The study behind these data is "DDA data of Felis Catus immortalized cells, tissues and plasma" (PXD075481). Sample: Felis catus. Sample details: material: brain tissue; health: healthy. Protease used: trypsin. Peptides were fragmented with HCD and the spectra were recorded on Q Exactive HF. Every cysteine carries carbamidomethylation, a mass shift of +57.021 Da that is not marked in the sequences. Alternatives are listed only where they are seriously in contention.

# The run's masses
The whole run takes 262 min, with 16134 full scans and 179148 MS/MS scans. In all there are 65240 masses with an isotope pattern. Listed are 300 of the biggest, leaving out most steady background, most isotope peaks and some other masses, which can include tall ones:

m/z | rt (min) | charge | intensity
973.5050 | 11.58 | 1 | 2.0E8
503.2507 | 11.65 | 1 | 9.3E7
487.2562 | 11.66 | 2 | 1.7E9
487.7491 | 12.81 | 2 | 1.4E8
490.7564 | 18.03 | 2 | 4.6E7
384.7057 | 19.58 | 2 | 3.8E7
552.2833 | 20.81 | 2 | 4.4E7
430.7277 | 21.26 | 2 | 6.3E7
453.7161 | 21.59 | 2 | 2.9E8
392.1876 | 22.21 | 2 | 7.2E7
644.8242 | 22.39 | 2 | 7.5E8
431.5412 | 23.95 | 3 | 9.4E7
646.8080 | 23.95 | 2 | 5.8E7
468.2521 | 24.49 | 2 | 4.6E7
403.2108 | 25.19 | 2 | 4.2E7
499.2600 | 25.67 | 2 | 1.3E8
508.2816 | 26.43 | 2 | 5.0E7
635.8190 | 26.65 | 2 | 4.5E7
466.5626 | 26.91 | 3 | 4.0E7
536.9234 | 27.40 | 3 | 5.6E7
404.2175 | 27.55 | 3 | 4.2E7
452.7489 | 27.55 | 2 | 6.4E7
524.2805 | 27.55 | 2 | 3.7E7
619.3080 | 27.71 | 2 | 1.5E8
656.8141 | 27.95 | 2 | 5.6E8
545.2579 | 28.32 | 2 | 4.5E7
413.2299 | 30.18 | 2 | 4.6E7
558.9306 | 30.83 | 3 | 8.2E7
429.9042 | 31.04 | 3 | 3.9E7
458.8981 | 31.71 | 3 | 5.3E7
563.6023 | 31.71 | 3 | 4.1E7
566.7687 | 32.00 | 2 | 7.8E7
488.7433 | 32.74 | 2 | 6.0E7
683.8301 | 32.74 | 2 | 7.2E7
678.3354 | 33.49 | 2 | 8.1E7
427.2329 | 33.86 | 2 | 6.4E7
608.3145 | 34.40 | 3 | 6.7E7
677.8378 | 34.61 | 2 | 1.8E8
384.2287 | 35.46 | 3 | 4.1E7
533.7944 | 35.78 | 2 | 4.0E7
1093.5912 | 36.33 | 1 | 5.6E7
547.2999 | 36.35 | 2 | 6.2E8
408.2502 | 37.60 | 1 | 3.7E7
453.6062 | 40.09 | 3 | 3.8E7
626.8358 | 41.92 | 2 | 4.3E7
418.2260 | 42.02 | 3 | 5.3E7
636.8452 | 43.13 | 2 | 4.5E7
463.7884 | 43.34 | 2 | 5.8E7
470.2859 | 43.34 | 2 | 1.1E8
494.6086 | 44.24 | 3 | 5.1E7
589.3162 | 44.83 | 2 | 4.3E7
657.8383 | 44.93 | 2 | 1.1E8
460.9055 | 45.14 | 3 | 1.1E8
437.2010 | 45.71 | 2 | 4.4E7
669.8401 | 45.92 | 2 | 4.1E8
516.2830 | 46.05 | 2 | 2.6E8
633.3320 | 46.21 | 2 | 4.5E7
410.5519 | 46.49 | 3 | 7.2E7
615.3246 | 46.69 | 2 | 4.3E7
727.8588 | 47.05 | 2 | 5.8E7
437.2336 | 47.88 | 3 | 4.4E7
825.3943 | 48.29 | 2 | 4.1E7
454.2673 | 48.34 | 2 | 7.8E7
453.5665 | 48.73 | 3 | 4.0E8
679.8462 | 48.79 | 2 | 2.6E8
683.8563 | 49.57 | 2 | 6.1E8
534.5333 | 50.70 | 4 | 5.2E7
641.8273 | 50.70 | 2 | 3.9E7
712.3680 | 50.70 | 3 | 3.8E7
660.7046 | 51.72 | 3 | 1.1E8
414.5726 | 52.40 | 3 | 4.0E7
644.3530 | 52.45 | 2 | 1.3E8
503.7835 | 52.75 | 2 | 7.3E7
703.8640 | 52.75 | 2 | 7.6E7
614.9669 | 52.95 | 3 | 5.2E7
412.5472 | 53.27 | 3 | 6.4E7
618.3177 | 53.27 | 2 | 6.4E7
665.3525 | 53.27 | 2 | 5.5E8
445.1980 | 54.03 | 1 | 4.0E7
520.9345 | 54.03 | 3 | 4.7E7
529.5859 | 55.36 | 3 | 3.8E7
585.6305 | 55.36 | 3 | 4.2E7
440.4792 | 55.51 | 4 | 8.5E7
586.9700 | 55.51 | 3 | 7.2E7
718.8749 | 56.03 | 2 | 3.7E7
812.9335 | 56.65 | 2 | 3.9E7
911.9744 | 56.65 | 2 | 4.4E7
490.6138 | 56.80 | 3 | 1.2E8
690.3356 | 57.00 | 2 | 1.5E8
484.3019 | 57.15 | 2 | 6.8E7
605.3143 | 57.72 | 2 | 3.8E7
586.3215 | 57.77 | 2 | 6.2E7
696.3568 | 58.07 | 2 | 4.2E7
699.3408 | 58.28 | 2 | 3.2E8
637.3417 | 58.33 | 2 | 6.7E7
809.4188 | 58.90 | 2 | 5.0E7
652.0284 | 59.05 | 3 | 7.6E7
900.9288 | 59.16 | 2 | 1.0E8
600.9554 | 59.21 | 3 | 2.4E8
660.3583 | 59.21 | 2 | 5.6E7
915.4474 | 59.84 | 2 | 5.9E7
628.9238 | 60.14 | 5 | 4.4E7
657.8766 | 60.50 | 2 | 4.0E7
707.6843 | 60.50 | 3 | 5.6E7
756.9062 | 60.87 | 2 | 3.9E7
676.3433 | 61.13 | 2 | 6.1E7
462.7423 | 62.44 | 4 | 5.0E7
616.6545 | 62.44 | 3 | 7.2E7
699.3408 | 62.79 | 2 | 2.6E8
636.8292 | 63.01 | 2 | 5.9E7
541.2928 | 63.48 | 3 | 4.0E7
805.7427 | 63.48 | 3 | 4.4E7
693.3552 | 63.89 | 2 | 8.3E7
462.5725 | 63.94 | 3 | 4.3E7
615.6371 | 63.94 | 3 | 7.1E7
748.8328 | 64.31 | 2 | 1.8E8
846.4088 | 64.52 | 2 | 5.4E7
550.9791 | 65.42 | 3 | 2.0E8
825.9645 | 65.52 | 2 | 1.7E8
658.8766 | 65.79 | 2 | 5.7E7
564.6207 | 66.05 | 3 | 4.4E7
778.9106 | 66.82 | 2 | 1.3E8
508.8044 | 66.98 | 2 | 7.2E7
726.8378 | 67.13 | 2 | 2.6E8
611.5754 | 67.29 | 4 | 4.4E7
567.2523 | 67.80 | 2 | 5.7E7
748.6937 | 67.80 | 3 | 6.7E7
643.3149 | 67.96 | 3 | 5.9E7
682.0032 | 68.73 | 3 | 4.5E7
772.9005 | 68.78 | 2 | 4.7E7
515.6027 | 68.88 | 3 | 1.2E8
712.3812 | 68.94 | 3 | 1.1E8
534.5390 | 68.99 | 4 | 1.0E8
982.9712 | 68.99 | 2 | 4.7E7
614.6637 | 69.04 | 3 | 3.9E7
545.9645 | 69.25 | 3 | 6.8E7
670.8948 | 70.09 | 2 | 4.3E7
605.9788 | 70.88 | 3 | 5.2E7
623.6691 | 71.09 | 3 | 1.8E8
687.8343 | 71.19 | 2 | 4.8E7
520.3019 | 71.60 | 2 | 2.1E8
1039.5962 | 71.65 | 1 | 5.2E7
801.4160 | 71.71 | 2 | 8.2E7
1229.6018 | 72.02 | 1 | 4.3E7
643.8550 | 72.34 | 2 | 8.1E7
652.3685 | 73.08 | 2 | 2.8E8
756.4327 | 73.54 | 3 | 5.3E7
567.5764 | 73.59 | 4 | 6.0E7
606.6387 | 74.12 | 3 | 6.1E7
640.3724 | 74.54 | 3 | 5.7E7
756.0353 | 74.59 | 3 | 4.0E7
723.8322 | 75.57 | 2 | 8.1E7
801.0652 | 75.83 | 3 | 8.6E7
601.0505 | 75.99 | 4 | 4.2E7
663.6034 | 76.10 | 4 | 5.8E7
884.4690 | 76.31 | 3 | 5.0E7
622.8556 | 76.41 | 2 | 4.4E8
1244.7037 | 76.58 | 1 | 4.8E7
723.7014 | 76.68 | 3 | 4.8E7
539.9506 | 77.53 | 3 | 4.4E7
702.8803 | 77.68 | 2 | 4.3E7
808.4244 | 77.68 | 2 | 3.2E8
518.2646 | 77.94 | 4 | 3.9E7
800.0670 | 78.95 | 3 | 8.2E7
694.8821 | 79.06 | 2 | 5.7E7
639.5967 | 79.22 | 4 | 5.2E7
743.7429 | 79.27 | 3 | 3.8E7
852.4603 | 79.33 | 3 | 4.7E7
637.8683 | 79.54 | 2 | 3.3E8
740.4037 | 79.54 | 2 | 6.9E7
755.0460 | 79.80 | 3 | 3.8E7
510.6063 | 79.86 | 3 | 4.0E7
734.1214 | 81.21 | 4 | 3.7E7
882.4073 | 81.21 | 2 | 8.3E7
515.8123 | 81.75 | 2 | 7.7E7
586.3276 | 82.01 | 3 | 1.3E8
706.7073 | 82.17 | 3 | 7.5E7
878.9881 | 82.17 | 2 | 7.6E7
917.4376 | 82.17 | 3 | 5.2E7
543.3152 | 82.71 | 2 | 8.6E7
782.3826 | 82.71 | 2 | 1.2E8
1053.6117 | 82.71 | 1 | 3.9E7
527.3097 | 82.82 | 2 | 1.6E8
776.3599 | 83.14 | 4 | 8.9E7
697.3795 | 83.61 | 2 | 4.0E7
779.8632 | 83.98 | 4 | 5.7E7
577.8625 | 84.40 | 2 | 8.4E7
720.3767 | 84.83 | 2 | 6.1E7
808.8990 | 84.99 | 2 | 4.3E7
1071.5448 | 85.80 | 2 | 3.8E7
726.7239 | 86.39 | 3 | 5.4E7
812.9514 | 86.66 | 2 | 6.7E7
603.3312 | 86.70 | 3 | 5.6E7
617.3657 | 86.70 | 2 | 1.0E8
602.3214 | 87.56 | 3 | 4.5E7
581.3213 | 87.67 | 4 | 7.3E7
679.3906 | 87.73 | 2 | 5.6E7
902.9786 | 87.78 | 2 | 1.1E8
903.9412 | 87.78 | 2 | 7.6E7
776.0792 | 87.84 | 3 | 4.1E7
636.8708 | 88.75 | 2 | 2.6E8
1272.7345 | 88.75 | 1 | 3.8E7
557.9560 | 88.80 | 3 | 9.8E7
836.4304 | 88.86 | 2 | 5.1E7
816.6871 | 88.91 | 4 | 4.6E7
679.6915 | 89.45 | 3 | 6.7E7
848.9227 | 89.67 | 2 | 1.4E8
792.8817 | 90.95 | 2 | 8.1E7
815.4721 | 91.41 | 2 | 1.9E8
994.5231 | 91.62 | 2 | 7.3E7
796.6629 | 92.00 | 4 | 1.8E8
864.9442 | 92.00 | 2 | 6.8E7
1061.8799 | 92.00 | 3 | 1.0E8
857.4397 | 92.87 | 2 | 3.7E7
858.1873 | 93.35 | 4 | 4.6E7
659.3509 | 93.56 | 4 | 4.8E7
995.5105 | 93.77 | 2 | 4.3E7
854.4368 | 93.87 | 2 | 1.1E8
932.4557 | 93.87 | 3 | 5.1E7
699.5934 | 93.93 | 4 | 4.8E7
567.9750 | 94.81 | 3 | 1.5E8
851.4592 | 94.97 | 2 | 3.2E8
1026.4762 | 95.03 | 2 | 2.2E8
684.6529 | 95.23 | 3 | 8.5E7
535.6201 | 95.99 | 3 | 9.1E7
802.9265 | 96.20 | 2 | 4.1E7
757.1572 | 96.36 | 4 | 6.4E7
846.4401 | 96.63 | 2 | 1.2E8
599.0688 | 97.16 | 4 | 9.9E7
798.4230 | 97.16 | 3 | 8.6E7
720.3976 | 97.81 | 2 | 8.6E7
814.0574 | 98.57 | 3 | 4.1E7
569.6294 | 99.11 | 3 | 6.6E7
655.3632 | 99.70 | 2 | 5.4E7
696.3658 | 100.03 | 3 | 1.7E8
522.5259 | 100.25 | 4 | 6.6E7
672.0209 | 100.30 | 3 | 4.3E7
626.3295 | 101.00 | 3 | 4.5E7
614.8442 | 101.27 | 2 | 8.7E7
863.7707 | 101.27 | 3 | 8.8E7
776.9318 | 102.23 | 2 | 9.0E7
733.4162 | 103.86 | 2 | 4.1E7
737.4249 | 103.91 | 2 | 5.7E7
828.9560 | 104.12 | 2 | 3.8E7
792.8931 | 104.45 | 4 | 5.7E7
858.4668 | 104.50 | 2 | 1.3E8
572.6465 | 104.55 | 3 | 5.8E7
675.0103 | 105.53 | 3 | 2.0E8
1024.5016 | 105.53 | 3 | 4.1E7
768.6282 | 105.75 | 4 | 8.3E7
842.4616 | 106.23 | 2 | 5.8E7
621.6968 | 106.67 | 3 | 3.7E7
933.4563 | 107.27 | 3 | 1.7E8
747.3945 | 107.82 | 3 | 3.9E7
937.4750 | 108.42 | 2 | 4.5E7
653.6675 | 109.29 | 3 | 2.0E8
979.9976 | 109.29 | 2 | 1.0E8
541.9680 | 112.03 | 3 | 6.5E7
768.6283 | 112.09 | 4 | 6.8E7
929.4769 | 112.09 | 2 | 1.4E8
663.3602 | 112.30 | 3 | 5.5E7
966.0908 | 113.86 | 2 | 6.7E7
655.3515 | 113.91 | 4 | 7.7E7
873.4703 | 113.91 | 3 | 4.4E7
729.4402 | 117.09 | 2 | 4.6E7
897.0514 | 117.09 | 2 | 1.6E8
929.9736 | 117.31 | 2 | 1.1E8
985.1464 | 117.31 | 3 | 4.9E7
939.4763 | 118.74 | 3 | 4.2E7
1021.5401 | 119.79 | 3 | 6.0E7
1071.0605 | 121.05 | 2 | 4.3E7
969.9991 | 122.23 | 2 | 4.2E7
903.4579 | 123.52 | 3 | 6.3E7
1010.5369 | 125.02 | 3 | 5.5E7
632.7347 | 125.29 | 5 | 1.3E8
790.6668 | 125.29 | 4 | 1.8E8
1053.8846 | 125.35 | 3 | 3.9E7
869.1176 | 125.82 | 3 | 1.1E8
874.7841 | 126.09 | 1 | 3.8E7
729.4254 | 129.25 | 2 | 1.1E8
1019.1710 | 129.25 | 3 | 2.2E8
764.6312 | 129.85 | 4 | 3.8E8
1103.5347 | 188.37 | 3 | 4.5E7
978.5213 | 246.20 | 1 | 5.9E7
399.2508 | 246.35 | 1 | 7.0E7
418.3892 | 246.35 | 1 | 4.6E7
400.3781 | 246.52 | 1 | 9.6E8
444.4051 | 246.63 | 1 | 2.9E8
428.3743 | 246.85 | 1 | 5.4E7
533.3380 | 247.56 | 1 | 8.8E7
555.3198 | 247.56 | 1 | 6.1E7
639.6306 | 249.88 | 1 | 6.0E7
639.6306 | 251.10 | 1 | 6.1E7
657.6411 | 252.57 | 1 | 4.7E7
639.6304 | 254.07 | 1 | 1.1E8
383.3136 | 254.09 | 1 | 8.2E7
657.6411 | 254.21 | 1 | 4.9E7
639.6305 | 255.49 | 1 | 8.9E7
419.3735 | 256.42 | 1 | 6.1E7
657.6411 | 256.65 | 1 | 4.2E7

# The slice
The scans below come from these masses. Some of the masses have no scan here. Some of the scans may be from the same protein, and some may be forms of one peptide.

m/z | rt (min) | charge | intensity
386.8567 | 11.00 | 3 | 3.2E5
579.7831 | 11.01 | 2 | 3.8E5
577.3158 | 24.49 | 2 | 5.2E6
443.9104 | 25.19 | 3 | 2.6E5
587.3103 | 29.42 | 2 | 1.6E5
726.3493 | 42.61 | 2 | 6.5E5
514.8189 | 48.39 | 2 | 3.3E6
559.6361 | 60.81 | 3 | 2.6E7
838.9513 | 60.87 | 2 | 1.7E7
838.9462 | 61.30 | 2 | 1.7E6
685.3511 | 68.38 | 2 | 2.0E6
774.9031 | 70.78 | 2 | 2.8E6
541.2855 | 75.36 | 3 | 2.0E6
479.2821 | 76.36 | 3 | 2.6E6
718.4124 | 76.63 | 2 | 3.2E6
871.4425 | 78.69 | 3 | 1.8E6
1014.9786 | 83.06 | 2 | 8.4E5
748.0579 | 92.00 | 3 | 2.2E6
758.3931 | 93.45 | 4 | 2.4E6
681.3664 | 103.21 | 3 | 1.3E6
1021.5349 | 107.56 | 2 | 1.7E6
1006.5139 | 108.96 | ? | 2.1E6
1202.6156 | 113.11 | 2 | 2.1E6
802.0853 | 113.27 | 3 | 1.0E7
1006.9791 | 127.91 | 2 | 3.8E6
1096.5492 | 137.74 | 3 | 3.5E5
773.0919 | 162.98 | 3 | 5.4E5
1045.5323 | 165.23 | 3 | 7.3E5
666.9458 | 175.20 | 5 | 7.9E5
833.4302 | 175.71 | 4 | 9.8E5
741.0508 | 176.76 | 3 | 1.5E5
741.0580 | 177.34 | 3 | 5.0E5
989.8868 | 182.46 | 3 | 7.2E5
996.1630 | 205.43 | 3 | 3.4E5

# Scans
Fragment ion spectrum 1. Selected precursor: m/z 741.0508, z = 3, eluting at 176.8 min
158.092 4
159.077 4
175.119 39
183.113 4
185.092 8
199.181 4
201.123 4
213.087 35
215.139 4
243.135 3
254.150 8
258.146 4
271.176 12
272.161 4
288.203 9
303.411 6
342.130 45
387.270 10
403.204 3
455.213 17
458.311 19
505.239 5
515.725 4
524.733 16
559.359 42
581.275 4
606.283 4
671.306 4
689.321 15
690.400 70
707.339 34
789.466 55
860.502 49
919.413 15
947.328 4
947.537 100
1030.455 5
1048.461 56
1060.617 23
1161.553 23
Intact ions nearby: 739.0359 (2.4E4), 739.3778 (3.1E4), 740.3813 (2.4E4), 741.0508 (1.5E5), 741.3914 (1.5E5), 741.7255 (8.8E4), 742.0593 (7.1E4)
Identified fragments: 158.09 [y1-NH3] | 159.08 [SA internal] | 175.12 [y1] | 183.11 [LS-H2O internal] | 185.09 [PD-CO internal] | 201.12 [LS internal] | 213.09 [PD internal] | 215.14 [EL-CO internal] | 243.14 [EL internal] | 254.15 [LSA-H2O internal] | 258.15 [SAV internal] | 271.18 [y2-NH3] | 272.16 [LSA internal] | 288.20 [y2] | 342.13 [PDE internal] | 387.27 [y3] | 403.20 [AVMT internal] | 455.21 [PDEL internal] | 458.31 [y4] | 505.24 [b5] | 515.73 [b10-H2O++] | 524.73 [b10++] | 559.36 [y5] | 581.28 [b11++] | 606.28 [b6] | 689.32 [b7-H2O] | 690.40 [y6] | 707.34 [b7] | 789.47 [y7] | 860.50 [y8] | 919.41 [b9] | 947.54 [y9] | 1030.46 [b10-H2O] | 1048.46 [b10] | 1060.62 [y10] | 1161.55 [b11]
Possible peptides:
* GGFKDTTPDELLSAVMTAVLR - 99%

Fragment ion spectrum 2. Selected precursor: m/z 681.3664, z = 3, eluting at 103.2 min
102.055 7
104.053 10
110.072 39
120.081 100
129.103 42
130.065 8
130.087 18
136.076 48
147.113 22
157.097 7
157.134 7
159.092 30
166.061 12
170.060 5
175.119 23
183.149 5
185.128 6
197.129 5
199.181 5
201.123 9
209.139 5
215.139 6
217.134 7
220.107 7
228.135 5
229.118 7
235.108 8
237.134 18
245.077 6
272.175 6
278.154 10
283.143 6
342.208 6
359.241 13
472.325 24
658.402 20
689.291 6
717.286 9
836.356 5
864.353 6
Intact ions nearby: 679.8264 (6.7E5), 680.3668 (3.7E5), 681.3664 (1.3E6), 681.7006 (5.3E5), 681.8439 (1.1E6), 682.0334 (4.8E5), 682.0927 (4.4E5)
Identified fragments: 102.06 [E immonium] | 159.09 [W immonium] | 175.12 [y1] | 342.21 [y3-NH3] | 359.24 [y3] | 472.33 [y4] | 658.40 [y5]
Possible peptides:
* VKEVLLDEDDDLWIALR - 90%

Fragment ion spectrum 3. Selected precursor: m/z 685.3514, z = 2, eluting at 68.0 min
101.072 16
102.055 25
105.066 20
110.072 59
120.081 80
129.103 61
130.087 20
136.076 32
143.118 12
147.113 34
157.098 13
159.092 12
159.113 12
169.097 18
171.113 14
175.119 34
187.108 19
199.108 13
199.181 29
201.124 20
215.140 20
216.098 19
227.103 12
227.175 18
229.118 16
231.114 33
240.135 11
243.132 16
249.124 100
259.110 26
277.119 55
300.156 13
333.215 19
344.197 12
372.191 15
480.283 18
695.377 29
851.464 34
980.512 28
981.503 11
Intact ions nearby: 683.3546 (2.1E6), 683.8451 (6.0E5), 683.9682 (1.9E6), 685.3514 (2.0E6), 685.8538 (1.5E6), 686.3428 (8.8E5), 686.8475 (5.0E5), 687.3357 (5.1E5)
Identified fragments: 101.07 [Q immonium] | 102.06 [a1] | 120.08 [F immonium] | 129.10 [y1-H2O] | 130.09 [y1-NH3] | 147.11 [y1] | 157.10 [GV internal] | 159.11 [VS-CO internal] | 169.10 [VS-H2O internal] | 187.11 [VS internal] | 215.14 [IE-CO internal] | 216.10 [SQ internal] | 243.13 [IE internal] | 249.12 [a2] | 259.11 [b2-H2O] | 277.12 [b2] | 300.16 [IEG internal] | 333.22 [y3] | 372.19 [b3-H2O] | 480.28 [y4] | 695.38 [y6] | 851.46 [y8] | 980.51 [y9]
Possible peptides:
* EFIEGVSQFSVK - 99%

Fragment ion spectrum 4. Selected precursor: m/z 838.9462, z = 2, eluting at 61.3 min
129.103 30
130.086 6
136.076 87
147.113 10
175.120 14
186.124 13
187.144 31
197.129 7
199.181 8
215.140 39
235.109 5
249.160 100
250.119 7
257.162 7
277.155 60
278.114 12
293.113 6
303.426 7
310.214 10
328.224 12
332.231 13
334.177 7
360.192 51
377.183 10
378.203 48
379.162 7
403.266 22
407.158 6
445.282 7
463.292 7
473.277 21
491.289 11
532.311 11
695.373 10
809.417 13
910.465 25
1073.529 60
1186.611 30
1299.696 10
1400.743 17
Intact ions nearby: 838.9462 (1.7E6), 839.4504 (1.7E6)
Identified fragments: 129.10 [y1-H2O] | 130.09 [y1-NH3] | 136.08 [Y immonium] | 147.11 [y1] | 186.12 [GK internal] | 187.14 [IT-CO internal] | 197.13 [IT-H2O internal] | 215.14 [IT internal] | 249.16 [a2] | 250.12 [NY-CO internal] | 257.16 [AGK internal] | 277.16 [b2] | 278.11 [NY internal] | 293.11 [YE internal] | 310.21 [ITL-H2O internal] | 328.22 [ITL internal] | 332.23 [y3] | 360.19 [b3-H2O] | 378.20 [b3] | 379.16 [YTN internal] | 403.27 [y4] | 407.16 [NYE internal] | 463.29 [a4] | 473.28 [b4-H2O] | 491.29 [b4] | 532.31 [y5] | 695.37 [y6] | 809.42 [y7] | 910.47 [y8] | 1073.53 [y9] | 1186.61 [y10] | 1299.70 [y11] | 1400.74 [y12]
Possible peptides:
* YITLIYTNYEAGKK - 99%

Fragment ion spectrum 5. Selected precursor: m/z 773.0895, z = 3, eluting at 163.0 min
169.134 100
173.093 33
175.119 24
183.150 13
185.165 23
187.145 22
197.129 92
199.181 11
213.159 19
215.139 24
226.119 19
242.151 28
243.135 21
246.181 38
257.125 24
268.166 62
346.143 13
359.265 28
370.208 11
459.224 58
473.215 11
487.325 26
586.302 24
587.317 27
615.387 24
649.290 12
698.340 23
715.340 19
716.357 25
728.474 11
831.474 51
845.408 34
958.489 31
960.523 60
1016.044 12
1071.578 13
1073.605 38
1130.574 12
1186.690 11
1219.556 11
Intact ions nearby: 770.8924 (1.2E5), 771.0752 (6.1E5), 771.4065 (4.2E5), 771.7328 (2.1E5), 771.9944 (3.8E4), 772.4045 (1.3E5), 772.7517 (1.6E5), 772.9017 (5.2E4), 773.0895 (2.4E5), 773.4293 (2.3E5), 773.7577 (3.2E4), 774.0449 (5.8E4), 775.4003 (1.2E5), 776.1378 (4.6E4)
Identified fragments: no assignments
Possible peptides: unknown

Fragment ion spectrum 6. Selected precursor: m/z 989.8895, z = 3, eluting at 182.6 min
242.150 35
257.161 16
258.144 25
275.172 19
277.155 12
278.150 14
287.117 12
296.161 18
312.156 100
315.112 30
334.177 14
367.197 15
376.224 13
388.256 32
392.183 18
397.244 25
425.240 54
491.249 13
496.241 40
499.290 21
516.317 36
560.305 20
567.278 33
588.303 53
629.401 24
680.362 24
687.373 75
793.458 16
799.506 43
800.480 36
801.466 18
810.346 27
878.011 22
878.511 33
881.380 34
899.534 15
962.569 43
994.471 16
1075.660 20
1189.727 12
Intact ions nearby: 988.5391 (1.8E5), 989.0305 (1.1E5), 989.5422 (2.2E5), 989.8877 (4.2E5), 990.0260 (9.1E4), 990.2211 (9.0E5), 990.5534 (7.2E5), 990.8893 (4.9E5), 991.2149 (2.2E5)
Identified fragments: 257.16 [y2-H2O] | 258.14 [y2-NH3] | 275.17 [y2] | 278.15 [PPT-H2O internal] | 296.16 [PPT internal] | 312.16 [PVD internal] | 315.11 [PGC internal] | 334.18 [LYG internal] | 367.20 [PPTA internal] | 376.22 [IYV internal] | 388.26 [y3] | 392.18 [DIY internal] | 425.24 [PVDI internal] | 491.25 [VDIY internal] | 496.24 [PPTAE internal] | 499.29 [y4-NH3] | 516.32 [y4] | 567.28 [PPTAEA internal] | 588.30 [PVDIY internal] | 629.40 [y5] | 687.37 [PVDIYV internal] | 799.51 [y7] | 878.01 [y16++] | 878.51 [y16++ M+1] | 899.53 [b8] | 962.57 [y8] | 1075.66 [y9]
Possible peptides:
* IVPVDIYVPGCPPTAEALLYGILQLQK - 90%

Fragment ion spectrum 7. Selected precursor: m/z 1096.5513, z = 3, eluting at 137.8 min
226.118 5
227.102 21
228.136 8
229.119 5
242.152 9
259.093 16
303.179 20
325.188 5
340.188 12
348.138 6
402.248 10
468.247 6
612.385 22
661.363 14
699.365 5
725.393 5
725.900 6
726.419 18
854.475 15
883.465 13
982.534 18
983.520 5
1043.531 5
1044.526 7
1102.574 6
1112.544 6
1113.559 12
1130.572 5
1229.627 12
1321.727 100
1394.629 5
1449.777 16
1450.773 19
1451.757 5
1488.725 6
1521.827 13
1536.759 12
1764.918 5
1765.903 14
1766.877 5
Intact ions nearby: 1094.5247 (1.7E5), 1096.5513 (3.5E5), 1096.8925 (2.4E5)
Identified fragments: 227.10 [PE internal] | 229.12 [LD internal] | 259.09 [EE internal] | 303.18 [y2] | 325.19 [NPL internal] | 340.19 [b3-NH3] | 402.25 [y3] | 468.25 [PELQ internal] | 612.39 [y5] | 661.36 [y11++] | 699.37 [b6] | 726.42 [y6] | 854.48 [y7] | 982.53 [y8] | 1043.53 [b10] | 1044.53 [b10 M+1] | 1102.57 [a11] | 1112.54 [b11-H2O] | 1113.56 [b11-NH3] | 1130.57 [b11] | 1229.63 [b12] | 1321.73 [y11] | 1521.83 [y13]
Possible peptides:
* KLDLDNSGSLSVEEFMSLPELQQNPLVQR selected as M+1 - 60%

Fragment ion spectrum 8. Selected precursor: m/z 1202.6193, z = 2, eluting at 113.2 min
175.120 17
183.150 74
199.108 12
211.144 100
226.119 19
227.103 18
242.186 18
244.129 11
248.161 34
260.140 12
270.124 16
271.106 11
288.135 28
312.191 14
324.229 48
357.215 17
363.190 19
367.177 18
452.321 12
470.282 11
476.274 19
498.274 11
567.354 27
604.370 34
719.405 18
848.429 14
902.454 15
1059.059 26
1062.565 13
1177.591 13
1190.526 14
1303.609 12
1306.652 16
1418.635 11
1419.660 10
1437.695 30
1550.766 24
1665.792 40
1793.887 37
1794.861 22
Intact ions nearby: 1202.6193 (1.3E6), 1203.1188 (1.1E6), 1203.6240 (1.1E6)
Identified fragments: 183.15 [PI-CO internal] | 199.11 [TP internal] | 211.14 [PI internal] | 242.19 [IK internal] | 244.13 [KD internal] | 248.16 [y2] | 260.14 [a2] | 270.12 [b2-H2O] | 288.14 [b2] | 312.19 [TPI internal] | 324.23 [PII internal] | 357.22 [IKD internal] | 363.19 [y3] | 367.18 [b3-H2O] | 452.32 [PIIK internal] | 476.27 [y4] | 498.27 [b4] | 567.35 [PIIKD internal] | 604.37 [y5] | 719.41 [y6] | 848.43 [y7] | 1059.06 [y18++] | 1062.57 [y9] | 1177.59 [y10] | 1306.65 [y11] | 1419.66 [y12-H2O] | 1437.70 [y12] | 1550.77 [y13] | 1665.79 [y14] | 1793.89 [y15]
Possible peptides:
* WTPIIKDIMEDTIEDKLDTK - 99%

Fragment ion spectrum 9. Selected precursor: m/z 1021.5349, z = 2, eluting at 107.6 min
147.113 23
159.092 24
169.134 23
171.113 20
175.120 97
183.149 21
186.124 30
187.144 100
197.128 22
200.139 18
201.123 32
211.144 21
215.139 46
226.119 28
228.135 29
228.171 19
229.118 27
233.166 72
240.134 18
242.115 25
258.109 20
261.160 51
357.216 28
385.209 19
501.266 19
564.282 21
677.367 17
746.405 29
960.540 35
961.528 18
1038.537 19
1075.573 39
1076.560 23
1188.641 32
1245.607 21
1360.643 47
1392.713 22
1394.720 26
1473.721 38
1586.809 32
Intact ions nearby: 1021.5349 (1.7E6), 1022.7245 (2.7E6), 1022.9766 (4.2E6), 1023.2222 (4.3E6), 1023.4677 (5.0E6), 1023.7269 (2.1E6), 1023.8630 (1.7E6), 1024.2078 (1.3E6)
Identified fragments: 159.09 [W immonium] | 175.12 [y1] | 211.14 [b2-NH3] | 228.17 [b2] | 357.22 [b3] | 1245.61 [y10] | 1360.64 [y11] | 1473.72 [y12] | 1586.81 [y13]
Possible peptides:
* VKEVLLDEDDDLWIALR - 99%

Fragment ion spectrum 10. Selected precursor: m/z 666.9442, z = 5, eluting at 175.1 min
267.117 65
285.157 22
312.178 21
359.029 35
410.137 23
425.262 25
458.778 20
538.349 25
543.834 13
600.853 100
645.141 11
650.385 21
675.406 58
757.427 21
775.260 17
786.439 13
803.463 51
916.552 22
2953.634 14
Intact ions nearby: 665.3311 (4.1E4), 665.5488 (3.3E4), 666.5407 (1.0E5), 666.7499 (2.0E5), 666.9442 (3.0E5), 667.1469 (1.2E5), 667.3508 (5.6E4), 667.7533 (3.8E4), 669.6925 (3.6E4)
Identified fragments: 267.12 [a2] | 285.16 [NGL internal] | 312.18 [y2] | 410.14 [b3] | 425.26 [y3] | 458.78 [y7++] | 538.35 [y4] | 543.83 [y9++] | 600.85 [y10++] | 650.39 [y11++] | 675.41 [y5] | 757.43 [y13++] | 775.26 [b6] | 786.44 [y6-NH3] | 803.46 [y6] | 916.55 [y7]
Possible peptides:
* YMDSYDIVLEKDETLDVVNGLLQHILHR selected as M+2 - 90%

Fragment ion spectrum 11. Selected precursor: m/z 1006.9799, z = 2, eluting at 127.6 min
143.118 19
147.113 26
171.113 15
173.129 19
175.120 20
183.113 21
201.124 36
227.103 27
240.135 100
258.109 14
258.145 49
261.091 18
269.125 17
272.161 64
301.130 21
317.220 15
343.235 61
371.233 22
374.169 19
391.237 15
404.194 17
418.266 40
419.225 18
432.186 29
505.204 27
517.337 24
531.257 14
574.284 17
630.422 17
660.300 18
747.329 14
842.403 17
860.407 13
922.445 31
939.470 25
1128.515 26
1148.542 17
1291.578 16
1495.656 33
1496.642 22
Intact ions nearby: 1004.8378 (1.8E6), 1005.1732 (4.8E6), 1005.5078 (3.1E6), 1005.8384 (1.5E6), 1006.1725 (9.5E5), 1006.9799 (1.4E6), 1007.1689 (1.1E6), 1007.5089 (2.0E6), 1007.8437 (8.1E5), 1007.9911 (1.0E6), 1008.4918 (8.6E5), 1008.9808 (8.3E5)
Identified fragments: 173.13 [a2] | 183.11 [b2-H2O] | 201.12 [b2] | 240.14 [b3-H2O] | 258.15 [b3] | 269.13 [PGN internal] | 272.16 [TGL internal] | 343.24 [a4] | 371.23 [b4] | 432.19 [PGNY internal] | 505.20 [y4] | 531.26 [PGNYV internal] | 660.30 [PGNYVE internal] | 1495.66 [y13]
Possible peptides:
* VTGLFPGNYVESIMHYAD - 90%

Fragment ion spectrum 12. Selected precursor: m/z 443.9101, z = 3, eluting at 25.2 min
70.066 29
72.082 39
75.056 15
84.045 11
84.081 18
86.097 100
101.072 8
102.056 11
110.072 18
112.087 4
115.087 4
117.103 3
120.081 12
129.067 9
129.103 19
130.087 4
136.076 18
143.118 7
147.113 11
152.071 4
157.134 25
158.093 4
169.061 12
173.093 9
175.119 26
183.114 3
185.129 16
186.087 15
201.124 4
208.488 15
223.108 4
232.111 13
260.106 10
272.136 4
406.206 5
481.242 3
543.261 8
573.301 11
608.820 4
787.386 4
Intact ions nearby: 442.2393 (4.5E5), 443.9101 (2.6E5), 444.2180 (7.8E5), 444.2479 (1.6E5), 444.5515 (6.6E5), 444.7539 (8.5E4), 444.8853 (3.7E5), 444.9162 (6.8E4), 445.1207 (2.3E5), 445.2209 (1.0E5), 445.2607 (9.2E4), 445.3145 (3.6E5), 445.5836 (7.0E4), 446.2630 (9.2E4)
Identified fragments: 72.08 [V immonium] | 84.05 [E-H2O immonium] | 86.10 [L/I immonium] | 102.06 [E immonium] | 112.09 [R-NH3 immonium] | 157.13 [a2] | 158.09 [y1-NH3] | 175.12 [y1] | 185.13 [b2] | 481.24 [y8++] | 573.30 [y10++] | 608.82 [y11++]
Possible peptides:
* LAAIEESGVERR - 90%

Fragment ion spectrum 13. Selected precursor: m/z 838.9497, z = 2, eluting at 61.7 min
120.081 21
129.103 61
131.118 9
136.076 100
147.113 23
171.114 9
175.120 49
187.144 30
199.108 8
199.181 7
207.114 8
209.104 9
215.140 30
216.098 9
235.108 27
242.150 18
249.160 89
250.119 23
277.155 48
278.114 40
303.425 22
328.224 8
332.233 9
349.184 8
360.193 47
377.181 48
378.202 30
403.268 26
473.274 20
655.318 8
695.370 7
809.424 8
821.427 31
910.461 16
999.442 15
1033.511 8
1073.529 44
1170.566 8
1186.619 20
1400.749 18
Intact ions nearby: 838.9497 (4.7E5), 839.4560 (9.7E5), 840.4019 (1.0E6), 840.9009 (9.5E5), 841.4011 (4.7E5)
The same precursor as scan 4 and at about the same time. The peaks in common include that scan's y3, y4, y6, y7, y8, y9, y10 and y12.
Identified fragments: 129.10 [y1-H2O] | 136.08 [Y immonium] | 147.11 [y1] | 187.14 [IT-CO internal] | 215.14 [IT internal] | 216.10 [TN internal] | 249.16 [a2] | 250.12 [NY-CO internal] | 277.16 [b2] | 278.11 [NY internal] | 328.22 [ITL internal] | 332.23 [y3] | 360.19 [b3-H2O] | 378.20 [b3] | 403.27 [y4] | 473.27 [b4-H2O] | 695.37 [y6] | 809.42 [y7] | 910.46 [y8] | 1073.53 [y9] | 1186.62 [y10] | 1400.75 [y12]
Possible peptides:
* YITLIYTNYEAGKK - 99%

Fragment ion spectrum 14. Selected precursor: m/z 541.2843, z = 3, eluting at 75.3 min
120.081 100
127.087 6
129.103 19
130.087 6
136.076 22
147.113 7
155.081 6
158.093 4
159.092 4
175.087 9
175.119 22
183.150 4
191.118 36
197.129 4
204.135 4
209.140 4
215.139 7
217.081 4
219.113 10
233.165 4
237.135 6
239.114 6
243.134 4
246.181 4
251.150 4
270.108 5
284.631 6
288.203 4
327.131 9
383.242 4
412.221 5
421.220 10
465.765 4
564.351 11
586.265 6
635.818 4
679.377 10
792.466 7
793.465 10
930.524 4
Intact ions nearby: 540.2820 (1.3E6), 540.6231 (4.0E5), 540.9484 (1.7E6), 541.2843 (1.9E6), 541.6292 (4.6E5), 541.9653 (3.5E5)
Identified fragments: no assignments
Possible peptides: none found

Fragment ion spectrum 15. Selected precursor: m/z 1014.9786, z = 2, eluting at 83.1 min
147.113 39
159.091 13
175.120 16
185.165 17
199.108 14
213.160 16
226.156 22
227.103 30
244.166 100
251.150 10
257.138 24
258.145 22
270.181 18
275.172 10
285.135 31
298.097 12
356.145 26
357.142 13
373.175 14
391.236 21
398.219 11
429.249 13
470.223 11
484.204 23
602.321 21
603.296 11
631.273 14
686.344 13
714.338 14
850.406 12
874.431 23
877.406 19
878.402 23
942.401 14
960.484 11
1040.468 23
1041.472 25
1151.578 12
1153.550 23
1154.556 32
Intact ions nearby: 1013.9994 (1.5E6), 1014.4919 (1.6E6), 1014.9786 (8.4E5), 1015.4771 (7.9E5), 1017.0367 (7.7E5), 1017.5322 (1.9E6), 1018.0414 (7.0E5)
Identified fragments: 147.11 [y1] | 159.09 [W immonium] | 257.14 [a2] | 258.15 [y2-NH3] | 275.17 [y2] | 285.14 [b2] | 373.18 [y3-NH3] | 850.41 [a8] | 878.40 [b8]
Possible peptides:
* HFGQGGFFSSLCWQDQK - 90%
Further peaks fit a co-eluting peptide: VLGFCHYYLPEEQFPK, charge 2, m/z 1013.99; its peaks: 213.16 [b2] | 244.17 [y2] | 270.18 [b3] | 391.24 [y3] | 714.34 [b6] | 874.43 [y7] | 877.41 [b7] | 1040.47 [b8] | 1153.55 [b9]

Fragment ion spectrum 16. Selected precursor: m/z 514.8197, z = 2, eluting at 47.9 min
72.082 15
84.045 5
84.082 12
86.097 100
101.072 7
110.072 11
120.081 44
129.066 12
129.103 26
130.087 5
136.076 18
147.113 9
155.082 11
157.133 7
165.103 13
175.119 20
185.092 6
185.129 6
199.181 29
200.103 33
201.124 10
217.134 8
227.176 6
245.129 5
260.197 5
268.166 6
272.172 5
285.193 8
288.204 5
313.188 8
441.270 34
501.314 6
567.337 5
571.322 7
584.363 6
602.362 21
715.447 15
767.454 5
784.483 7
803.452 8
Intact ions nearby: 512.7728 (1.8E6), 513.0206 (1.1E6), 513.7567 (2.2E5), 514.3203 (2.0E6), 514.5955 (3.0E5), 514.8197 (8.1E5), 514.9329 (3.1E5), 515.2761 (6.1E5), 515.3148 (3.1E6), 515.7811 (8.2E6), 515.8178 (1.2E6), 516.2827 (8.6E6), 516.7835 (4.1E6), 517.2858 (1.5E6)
Identified fragments: 72.08 [V immonium] | 86.10 [L/I immonium] | 175.12 [y1] | 201.12 [b2] | 288.20 [y2] | 501.31 [y4] | 602.36 [y5] | 715.45 [y6]
Possible peptides:
* SIILTNVIR - 90%
* GAALITAVGVR selected as M+1 - 5%

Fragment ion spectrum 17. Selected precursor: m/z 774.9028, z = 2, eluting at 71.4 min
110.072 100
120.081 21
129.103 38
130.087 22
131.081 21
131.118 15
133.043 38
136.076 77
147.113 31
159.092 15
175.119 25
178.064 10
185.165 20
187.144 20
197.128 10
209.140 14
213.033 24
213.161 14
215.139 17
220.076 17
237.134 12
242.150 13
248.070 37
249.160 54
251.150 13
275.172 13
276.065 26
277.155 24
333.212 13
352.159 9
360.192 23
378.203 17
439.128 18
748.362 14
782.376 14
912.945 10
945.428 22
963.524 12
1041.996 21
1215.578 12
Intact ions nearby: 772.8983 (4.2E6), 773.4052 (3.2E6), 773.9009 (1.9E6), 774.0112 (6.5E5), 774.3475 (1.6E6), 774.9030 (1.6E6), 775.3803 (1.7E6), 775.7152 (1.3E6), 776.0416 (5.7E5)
Compared with scan 4, the neutral mass is about 128.09 Da lighter. The peaks in common include scan 4's b2, b3 and y1. Moved by the same mass: scan 4's y4 to 275.17 (y3 here), y8 to 782.38 (y7 here), y9 to 945.43 (y8 here).
Identified fragments: 129.10 [y1-H2O] | 130.09 [y1-NH3] | 136.08 [Y immonium] | 147.11 [y1] | 249.16 [a2] | 275.17 [y3] | 277.16 [b2] | 360.19 [b3-H2O] | 378.20 [b3] | 782.38 [y7] | 945.43 [y8]
Possible peptides:
* YITLIYTNYEAGK - 99%

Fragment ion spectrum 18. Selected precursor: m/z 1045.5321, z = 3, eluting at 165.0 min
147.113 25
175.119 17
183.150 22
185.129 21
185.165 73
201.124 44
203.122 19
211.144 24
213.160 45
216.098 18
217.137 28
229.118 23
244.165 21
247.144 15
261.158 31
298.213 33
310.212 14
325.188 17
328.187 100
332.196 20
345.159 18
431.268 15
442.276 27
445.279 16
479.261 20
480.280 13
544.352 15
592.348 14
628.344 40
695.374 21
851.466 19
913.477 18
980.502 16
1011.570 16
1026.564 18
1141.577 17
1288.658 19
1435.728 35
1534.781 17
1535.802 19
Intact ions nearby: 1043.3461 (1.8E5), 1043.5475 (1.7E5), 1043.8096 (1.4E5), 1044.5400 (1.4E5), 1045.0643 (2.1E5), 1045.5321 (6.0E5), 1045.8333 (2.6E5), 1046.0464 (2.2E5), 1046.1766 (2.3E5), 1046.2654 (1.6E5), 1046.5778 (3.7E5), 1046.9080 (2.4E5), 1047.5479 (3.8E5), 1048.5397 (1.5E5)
Relative to scan 3, this peptide measures about 1764.89 Da heavier. Shared peaks include scan 3's y1, y4, y6, y8 and y9.
Identified fragments: 147.11 [y1] | 185.17 [a2] | 213.16 [b2] | 328.19 [b3] | 480.28 [y4] | 695.37 [y6] | 851.47 [y8] | 980.50 [y9]
Possible peptides:
* VIDIFDTDGNGEVDFKEFIEGVSQFSVK - 90%
Further peaks fit a co-eluting peptide: MVNPIVFFDIAVDGEPLGR, charge 2, m/z 1045.07; its peaks: 175.12 [y1] | 345.16 [b3] | 442.28 [y4] | 628.34 [y6] | 913.48 [y9] | 1026.56 [y10] | 1288.66 [y12] | 1435.73 [y13]

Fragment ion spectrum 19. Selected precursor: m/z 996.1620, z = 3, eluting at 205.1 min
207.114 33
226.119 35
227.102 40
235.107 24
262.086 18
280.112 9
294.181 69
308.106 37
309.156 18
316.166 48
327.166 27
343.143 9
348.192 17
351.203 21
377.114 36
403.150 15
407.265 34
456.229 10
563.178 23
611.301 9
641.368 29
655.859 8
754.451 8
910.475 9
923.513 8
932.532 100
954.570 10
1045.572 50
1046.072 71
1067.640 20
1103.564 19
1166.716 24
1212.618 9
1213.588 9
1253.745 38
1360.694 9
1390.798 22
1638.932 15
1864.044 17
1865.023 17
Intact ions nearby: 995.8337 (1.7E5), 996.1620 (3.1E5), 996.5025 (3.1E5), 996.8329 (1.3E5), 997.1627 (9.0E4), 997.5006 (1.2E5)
Identified fragments: 207.11 [SF-CO internal] | 226.12 [PQ internal] | 227.10 [PE internal] | 235.11 [SF internal] | 262.09 [CT internal] | 280.11 [FC-CO internal] | 294.18 [y2] | 308.11 [FC internal] | 309.16 [PQT-H2O internal] | 316.17 [b3-H2O] | 327.17 [PQT internal] | 348.19 [LSF internal] | 377.11 [CTD internal] | 407.27 [y3] | 641.37 [y5] | 754.45 [y6] | 923.51 [y16-H2O++] | 932.53 [y16++] | 954.57 [y8] | 1045.57 [y18++] | 1046.07 [y18++ M+1] | 1067.64 [y9] | 1166.72 [y10] | 1253.75 [y11] | 1390.80 [y12] | 1638.93 [y14] | 1864.04 [y16]
Possible peptides:
* VSFCTDADPEPQTFHSVLSLLSFLFK selected as M+1 - 85%

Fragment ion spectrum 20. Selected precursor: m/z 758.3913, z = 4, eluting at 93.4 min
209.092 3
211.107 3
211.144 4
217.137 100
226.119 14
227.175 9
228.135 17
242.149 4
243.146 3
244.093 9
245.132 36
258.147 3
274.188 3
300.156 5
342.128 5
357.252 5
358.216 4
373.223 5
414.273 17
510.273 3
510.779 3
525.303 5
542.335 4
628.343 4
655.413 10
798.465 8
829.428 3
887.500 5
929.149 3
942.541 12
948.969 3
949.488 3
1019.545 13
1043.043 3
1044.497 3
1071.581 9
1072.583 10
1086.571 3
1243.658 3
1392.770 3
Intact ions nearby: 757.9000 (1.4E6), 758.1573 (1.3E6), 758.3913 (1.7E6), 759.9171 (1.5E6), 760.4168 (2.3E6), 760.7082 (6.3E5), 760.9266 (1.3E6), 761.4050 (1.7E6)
Identified fragments: 211.14 [PL internal] | 217.14 [a2] | 227.18 [LL internal] | 242.15 [LQ internal] | 243.15 [NK internal] | 244.09 [DQ internal] | 245.13 [b2] | 258.15 [KE internal] | 300.16 [LAD internal] | 357.25 [y3] | 358.22 [b3] | 414.27 [y4] | 525.30 [y5-NH3] | 542.34 [y5] | 655.41 [y6] | 829.43 [y21+++] | 929.15 [y24+++] | 942.54 [y8] | 1044.50 [b18++] | 1071.58 [y9] | 1072.58 [y9 M+1]
Possible peptides:
* MLLADQGQSW(+15.99)NEEVVNKETWLQGPLK selected as M+1 - 85%

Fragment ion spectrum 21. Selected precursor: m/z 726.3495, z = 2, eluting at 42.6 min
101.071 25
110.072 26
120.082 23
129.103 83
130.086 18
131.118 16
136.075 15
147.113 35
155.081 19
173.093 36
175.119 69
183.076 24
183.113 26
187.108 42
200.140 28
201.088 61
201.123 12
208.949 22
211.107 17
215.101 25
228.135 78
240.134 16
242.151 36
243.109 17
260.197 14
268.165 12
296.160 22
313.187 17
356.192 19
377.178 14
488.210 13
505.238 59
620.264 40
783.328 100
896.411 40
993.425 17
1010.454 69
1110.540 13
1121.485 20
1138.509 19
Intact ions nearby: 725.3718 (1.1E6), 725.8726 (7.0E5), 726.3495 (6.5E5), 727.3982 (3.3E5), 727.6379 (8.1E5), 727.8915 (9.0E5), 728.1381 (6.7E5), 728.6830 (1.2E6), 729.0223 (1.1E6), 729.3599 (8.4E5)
Identified fragments: 101.07 [Q immonium] | 136.08 [Y immonium] | 173.09 [a2] | 175.12 [y1] | 183.08 [b2-H2O] | 200.14 [NI-CO internal] | 201.09 [b2] | 228.14 [NI internal] | 242.15 [LQ internal] | 243.11 [QN internal] | 296.16 [b3-H2O] | 313.19 [ALQ internal] | 356.19 [LQN internal] | 377.18 [y3] | 488.21 [y4-NH3] | 505.24 [y4] | 620.26 [y5] | 783.33 [y6] | 896.41 [y7] | 993.43 [y8-NH3] | 1010.45 [y8] | 1121.49 [y9-NH3] | 1138.51 [y9]
Possible peptides:
* EALQNIYDQSDR - 99%

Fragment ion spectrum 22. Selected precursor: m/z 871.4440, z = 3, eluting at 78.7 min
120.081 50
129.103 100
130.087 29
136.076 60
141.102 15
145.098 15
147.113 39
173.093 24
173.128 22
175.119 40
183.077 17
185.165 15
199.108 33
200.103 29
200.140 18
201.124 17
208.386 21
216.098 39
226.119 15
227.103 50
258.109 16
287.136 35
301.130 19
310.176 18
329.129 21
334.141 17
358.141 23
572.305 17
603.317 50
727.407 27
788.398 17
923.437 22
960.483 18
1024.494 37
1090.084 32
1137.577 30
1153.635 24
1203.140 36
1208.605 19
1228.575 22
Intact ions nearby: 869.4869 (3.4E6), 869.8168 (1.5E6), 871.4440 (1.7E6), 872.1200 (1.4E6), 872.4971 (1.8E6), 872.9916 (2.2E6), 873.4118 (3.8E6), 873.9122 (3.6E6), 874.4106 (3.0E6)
Identified fragments: 129.10 [y1-H2O] | 130.09 [y1-NH3] | 145.10 [a2] | 147.11 [y1] | 173.09 [b2] | 287.14 [b3] | 358.14 [PEM internal] | 603.32 [y5] | 788.40 [y7] | 960.48 [y9] | 1228.58 [b12]
Possible peptides:
* TANLGEEVNKGDILVVATGQPEMVK - 90%

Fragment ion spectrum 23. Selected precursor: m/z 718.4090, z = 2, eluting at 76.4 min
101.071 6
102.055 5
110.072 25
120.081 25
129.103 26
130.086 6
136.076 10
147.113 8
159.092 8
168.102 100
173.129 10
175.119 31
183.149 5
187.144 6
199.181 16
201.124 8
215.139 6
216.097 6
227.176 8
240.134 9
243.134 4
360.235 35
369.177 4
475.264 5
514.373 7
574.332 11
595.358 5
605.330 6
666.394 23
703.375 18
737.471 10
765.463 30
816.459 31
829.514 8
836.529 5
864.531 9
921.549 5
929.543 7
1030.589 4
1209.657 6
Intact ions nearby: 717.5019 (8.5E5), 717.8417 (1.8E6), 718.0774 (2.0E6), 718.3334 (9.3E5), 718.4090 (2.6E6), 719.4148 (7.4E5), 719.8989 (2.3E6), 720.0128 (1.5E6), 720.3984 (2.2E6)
Identified fragments: 110.07 [H immonium] | 175.12 [y1] | 199.18 [a2] | 227.18 [b2] | 514.37 [y4] | 605.33 [y11++] | 829.51 [y7] | 1209.66 [y11]
Possible peptides:
* LLAGDHSIDLLLR - 90%

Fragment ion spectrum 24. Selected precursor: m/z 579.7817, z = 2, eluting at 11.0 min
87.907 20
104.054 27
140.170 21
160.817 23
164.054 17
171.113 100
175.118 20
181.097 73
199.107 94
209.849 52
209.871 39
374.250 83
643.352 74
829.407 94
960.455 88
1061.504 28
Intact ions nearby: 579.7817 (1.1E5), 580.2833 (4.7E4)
Identified fragments: 104.05 [M immonium] | 171.11 [a2] | 175.12 [y1] | 181.10 [b2-H2O] | 199.11 [b2] | 374.25 [y3] | 643.35 [y6] | 829.41 [y8] | 960.46 [y9] | 1061.50 [y10]
Possible peptides:
* PTMGEGPDKAR - 99%

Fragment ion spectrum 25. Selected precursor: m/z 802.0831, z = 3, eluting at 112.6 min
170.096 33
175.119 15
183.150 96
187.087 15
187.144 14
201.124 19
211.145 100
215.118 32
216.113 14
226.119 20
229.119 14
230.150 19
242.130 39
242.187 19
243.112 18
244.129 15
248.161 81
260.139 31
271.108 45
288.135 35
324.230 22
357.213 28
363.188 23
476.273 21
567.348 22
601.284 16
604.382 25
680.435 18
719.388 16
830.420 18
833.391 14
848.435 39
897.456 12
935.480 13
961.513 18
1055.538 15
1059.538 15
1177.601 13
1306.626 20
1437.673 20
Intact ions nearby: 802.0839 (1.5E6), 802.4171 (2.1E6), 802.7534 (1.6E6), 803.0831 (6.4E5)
The same neutral mass as scan 8, in a different charge state. The peaks in common include scan 8's y2, y3, y4, y6, y7, y10, y11 and y12.
Identified fragments: 230.15 [y2-H2O] | 248.16 [y2] | 260.14 [a2] | 288.14 [b2] | 324.23 [PII internal] | 357.21 [IKD internal] | 363.19 [y3] | 476.27 [y4] | 567.35 [PIIKD internal] | 680.44 [PIIKDI internal] | 719.39 [y6] | 830.42 [y7-H2O] | 833.39 [y14++] | 848.44 [y7] | 897.46 [y15++] | 961.51 [y8] | 1177.60 [y10] | 1306.63 [y11] | 1437.67 [y12]
Possible peptides:
* WTPIIKDIMEDTIEDKLDTK - 99%

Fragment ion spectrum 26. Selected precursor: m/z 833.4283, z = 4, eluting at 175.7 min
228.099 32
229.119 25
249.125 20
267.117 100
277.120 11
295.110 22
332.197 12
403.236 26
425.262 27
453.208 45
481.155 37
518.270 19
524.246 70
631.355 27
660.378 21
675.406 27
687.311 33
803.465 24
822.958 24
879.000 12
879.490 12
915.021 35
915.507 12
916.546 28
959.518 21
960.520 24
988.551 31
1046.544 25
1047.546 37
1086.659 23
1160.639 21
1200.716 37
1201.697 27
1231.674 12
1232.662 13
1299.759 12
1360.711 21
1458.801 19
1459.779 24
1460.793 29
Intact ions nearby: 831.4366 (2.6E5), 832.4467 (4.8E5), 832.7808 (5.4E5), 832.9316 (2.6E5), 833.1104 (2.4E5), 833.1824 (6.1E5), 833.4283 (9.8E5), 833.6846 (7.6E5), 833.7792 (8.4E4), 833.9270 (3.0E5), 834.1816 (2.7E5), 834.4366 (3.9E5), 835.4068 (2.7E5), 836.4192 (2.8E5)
Identified fragments: 267.12 [a2] | 295.11 [b2] | 425.26 [y3] | 481.16 [DSYD internal] | 675.41 [y5] | 803.47 [y6] | 916.55 [y7] | 1086.66 [y9] | 1200.72 [y10] | 1299.76 [y11]
Possible peptides:
* YMDSYDIVLEKDETLDVVNGLLQHILHR selected as M+2 - 70%
* YMDSYDIVLEKDETLDVVN(+0.98)GLLQHILHR selected as M+1 - 20%

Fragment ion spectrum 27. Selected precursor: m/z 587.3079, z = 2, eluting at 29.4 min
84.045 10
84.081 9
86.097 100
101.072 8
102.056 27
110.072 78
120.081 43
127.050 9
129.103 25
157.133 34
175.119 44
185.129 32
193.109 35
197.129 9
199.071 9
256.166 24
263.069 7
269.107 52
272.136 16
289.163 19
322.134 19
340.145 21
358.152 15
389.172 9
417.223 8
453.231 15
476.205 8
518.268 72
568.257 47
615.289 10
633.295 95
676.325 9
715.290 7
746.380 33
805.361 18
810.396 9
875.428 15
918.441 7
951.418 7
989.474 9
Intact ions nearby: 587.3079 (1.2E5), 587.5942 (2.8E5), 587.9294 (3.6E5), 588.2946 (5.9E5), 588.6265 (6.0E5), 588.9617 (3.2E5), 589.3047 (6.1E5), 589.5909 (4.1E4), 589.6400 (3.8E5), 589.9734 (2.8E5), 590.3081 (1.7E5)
Identified fragments: 84.05 [E-H2O immonium] | 86.10 [L/I immonium] | 102.06 [E immonium] | 157.13 [a2] | 175.12 [y1] | 185.13 [b2] | 256.17 [b3] | 676.33 [y6] | 805.36 [y7] | 918.44 [y8] | 989.47 [y9]
Possible peptides:
* LAAIEESGVER - 99%
Further peaks fit a co-eluting peptide: HMALDM(+15.99)GNEIDTQNR, charge 3, m/z 587.60; its peaks: 269.11 [b2] | 289.16 [y2] | 340.15 [b3] | 417.22 [y3] | 453.23 [b4] | 518.27 [y4] | 568.26 [b5] | 633.30 [y5] | 715.29 [b6] | 746.38 [y6]

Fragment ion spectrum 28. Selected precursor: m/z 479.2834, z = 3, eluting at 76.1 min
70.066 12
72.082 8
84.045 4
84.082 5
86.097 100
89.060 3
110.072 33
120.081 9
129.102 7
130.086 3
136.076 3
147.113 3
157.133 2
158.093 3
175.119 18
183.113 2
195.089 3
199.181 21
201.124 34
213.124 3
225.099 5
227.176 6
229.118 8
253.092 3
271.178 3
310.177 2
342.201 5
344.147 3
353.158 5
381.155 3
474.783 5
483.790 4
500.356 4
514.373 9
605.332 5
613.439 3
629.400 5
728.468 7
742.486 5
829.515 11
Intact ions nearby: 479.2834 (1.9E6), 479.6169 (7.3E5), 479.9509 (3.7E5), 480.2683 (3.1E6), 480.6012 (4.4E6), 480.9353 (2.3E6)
The same neutral mass as scan 23, at another charge and at about the same time. Recurring here: scan 23's b2, y1, y4, y7 and y11++.
Identified fragments: 86.10 [L/I immonium] | 110.07 [H immonium] | 158.09 [y1-NH3] | 175.12 [y1] | 183.11 [SI-H2O internal] | 199.18 [a2] | 201.12 [SI internal] | 225.10 [HS internal] | 227.18 [b2] | 229.12 [ID internal] | 253.09 [DH internal] | 271.18 [y2-NH3] | 342.20 [IDL internal] | 381.16 [AGDH internal] | 474.78 [y8-H2O++] | 483.79 [y8++] | 514.37 [y4] | 605.33 [y11++] | 629.40 [y5] | 742.49 [y6] | 829.52 [y7]
Possible peptides:
* LLAGDHSIDLLLR - 99%

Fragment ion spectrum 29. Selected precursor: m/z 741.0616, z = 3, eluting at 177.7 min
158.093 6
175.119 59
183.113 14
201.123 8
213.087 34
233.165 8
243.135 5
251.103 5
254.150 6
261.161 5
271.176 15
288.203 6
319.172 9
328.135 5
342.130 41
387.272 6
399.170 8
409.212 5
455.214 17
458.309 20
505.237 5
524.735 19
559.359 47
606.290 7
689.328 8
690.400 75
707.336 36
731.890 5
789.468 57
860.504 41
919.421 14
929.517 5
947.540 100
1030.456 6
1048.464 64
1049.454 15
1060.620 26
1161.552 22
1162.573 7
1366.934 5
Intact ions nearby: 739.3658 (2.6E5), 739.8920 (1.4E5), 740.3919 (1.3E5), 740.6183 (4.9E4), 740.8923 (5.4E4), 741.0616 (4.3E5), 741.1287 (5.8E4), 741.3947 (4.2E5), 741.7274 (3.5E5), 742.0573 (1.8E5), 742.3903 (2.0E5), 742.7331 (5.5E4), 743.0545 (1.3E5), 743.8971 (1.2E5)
Same precursor as scan 1. Shared peaks include that scan's y3, y4, y5, y6, y7, y8, y9 and y10.
Identified fragments: 158.09 [y1-NH3] | 175.12 [y1] | 183.11 [LS-H2O internal] | 201.12 [LS internal] | 213.09 [PD internal] | 243.14 [EL internal] | 271.18 [y2-NH3] | 288.20 [y2] | 342.13 [PDE internal] | 387.27 [y3] | 455.21 [PDEL internal] | 458.31 [y4] | 505.24 [b5] | 524.74 [b10++] | 559.36 [y5] | 606.29 [b6] | 689.33 [b7-H2O] | 690.40 [y6] | 707.34 [b7] | 789.47 [y7] | 860.50 [y8] | 919.42 [b9] | 929.52 [y9-H2O] | 947.54 [y9] | 1030.46 [b10-H2O] | 1048.46 [b10] | 1060.62 [y10] | 1161.55 [b11]
Possible peptides:
* GGFKDTTPDELLSAVMTAVLR - 99%

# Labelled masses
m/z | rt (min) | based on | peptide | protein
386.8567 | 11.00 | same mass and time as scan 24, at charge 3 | PTMGEGPDKAR | STXBP1
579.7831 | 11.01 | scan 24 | PTMGEGPDKAR | STXBP1
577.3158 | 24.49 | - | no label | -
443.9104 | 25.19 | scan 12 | LAAIEESGVERR | PSMB6
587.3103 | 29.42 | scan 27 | LAAIEESGVER | PSMB6
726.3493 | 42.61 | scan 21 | EALQNIYDQSDR | DPYSL2
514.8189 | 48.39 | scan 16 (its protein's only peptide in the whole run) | SIILTNVIR | ELMO1 (rests on one peptide)
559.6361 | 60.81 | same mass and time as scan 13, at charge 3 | YITLIYTNYEAGKK | GSTP1
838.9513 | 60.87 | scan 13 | YITLIYTNYEAGKK | GSTP1
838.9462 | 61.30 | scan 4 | YITLIYTNYEAGKK | GSTP1
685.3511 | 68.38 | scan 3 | EFIEGVSQFSVK | PPP3R1
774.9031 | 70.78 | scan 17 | YITLIYTNYEAGK | GSTP1
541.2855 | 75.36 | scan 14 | no label | -
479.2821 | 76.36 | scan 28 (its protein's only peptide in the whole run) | LLAGDHSIDLLLR | SPARCL1 (rests on one peptide)
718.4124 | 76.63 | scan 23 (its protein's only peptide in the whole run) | LLAGDHSIDLLLR | SPARCL1 (rests on one peptide)
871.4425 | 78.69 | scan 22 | TANLGEEVNKGDILVVATGQPEMVK | MTHFD1
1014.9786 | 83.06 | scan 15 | HFGQGGFFSSLCWQDQK | DNAJC6
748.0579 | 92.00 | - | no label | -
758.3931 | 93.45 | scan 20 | MLLADQGQSW(+15.99)NEEVVNKETWLQGPLK selected as M+1 | GSTP1
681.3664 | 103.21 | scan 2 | VKEVLLDEDDDLWIALR | STXBP1
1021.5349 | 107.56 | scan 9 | VKEVLLDEDDDLWIALR | STXBP1
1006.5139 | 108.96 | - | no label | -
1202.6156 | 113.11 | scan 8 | WTPIIKDIMEDTIEDKLDTK | STXBP1
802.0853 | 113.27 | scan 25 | WTPIIKDIMEDTIEDKLDTK | STXBP1
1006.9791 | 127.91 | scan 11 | VTGLFPGNYVESIMHYAD | ABI1
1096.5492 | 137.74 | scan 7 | KLDLDNSGSLSVEEFMSLPELQQNPLVQR selected as M+1 (uncertain) | PPP3R1, if the peptide is right
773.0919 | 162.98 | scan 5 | no label | -
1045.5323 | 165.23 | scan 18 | VIDIFDTDGNGEVDFKEFIEGVSQFSVK | PPP3R1
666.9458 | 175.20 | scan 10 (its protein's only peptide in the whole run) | YMDSYDIVLEKDETLDVVNGLLQHILHR selected as M+2 | NT5C3A (rests on one peptide)
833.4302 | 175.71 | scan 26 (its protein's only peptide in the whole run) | YMDSYDIVLEKDETLDVVNGLLQHILHR selected as M+2 (uncertain) | NT5C3A (rests on one peptide)
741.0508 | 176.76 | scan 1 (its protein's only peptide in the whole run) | GGFKDTTPDELLSAVMTAVLR | ACAA1 (rests on one peptide)
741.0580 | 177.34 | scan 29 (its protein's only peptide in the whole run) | GGFKDTTPDELLSAVMTAVLR | ACAA1 (rests on one peptide)
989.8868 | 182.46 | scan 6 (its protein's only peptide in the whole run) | IVPVDIYVPGCPPTAEALLYGILQLQK | NDUFS7 (rests on one peptide)
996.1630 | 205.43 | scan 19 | VSFCTDADPEPQTFHSVLSLLSFLFK selected as M+1 | ISYNA1

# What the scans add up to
- Scans 2, 8, 9, 24 and 25: 3 peptides of Syntaxin binding protein 1 (STXBP1, A0ABI8ALC4). These scans cover residues 217-227, 276-292 and 478-497 of its 603 residues.
- Scans 3 and 18: 2 peptides of Protein phosphatase 3 regulatory subunit B, alpha (PPP3R1, A0ABI7YZ23). These scans cover residues 89-116 of its 201 residues. Scan 7 may belong here too.
- Scans 4, 13, 17 and 20: 3 peptides of glutathione transferase (GSTP1, A0ABI7Z468). These scans cover residues 248-273 and 332-345 of its 438 residues.
- Scans 12 and 27: 2 peptides of Proteasome subunit beta (PSMB6, A0ABI7ZXE7). These scans cover residues 210-221 of its 239 residues.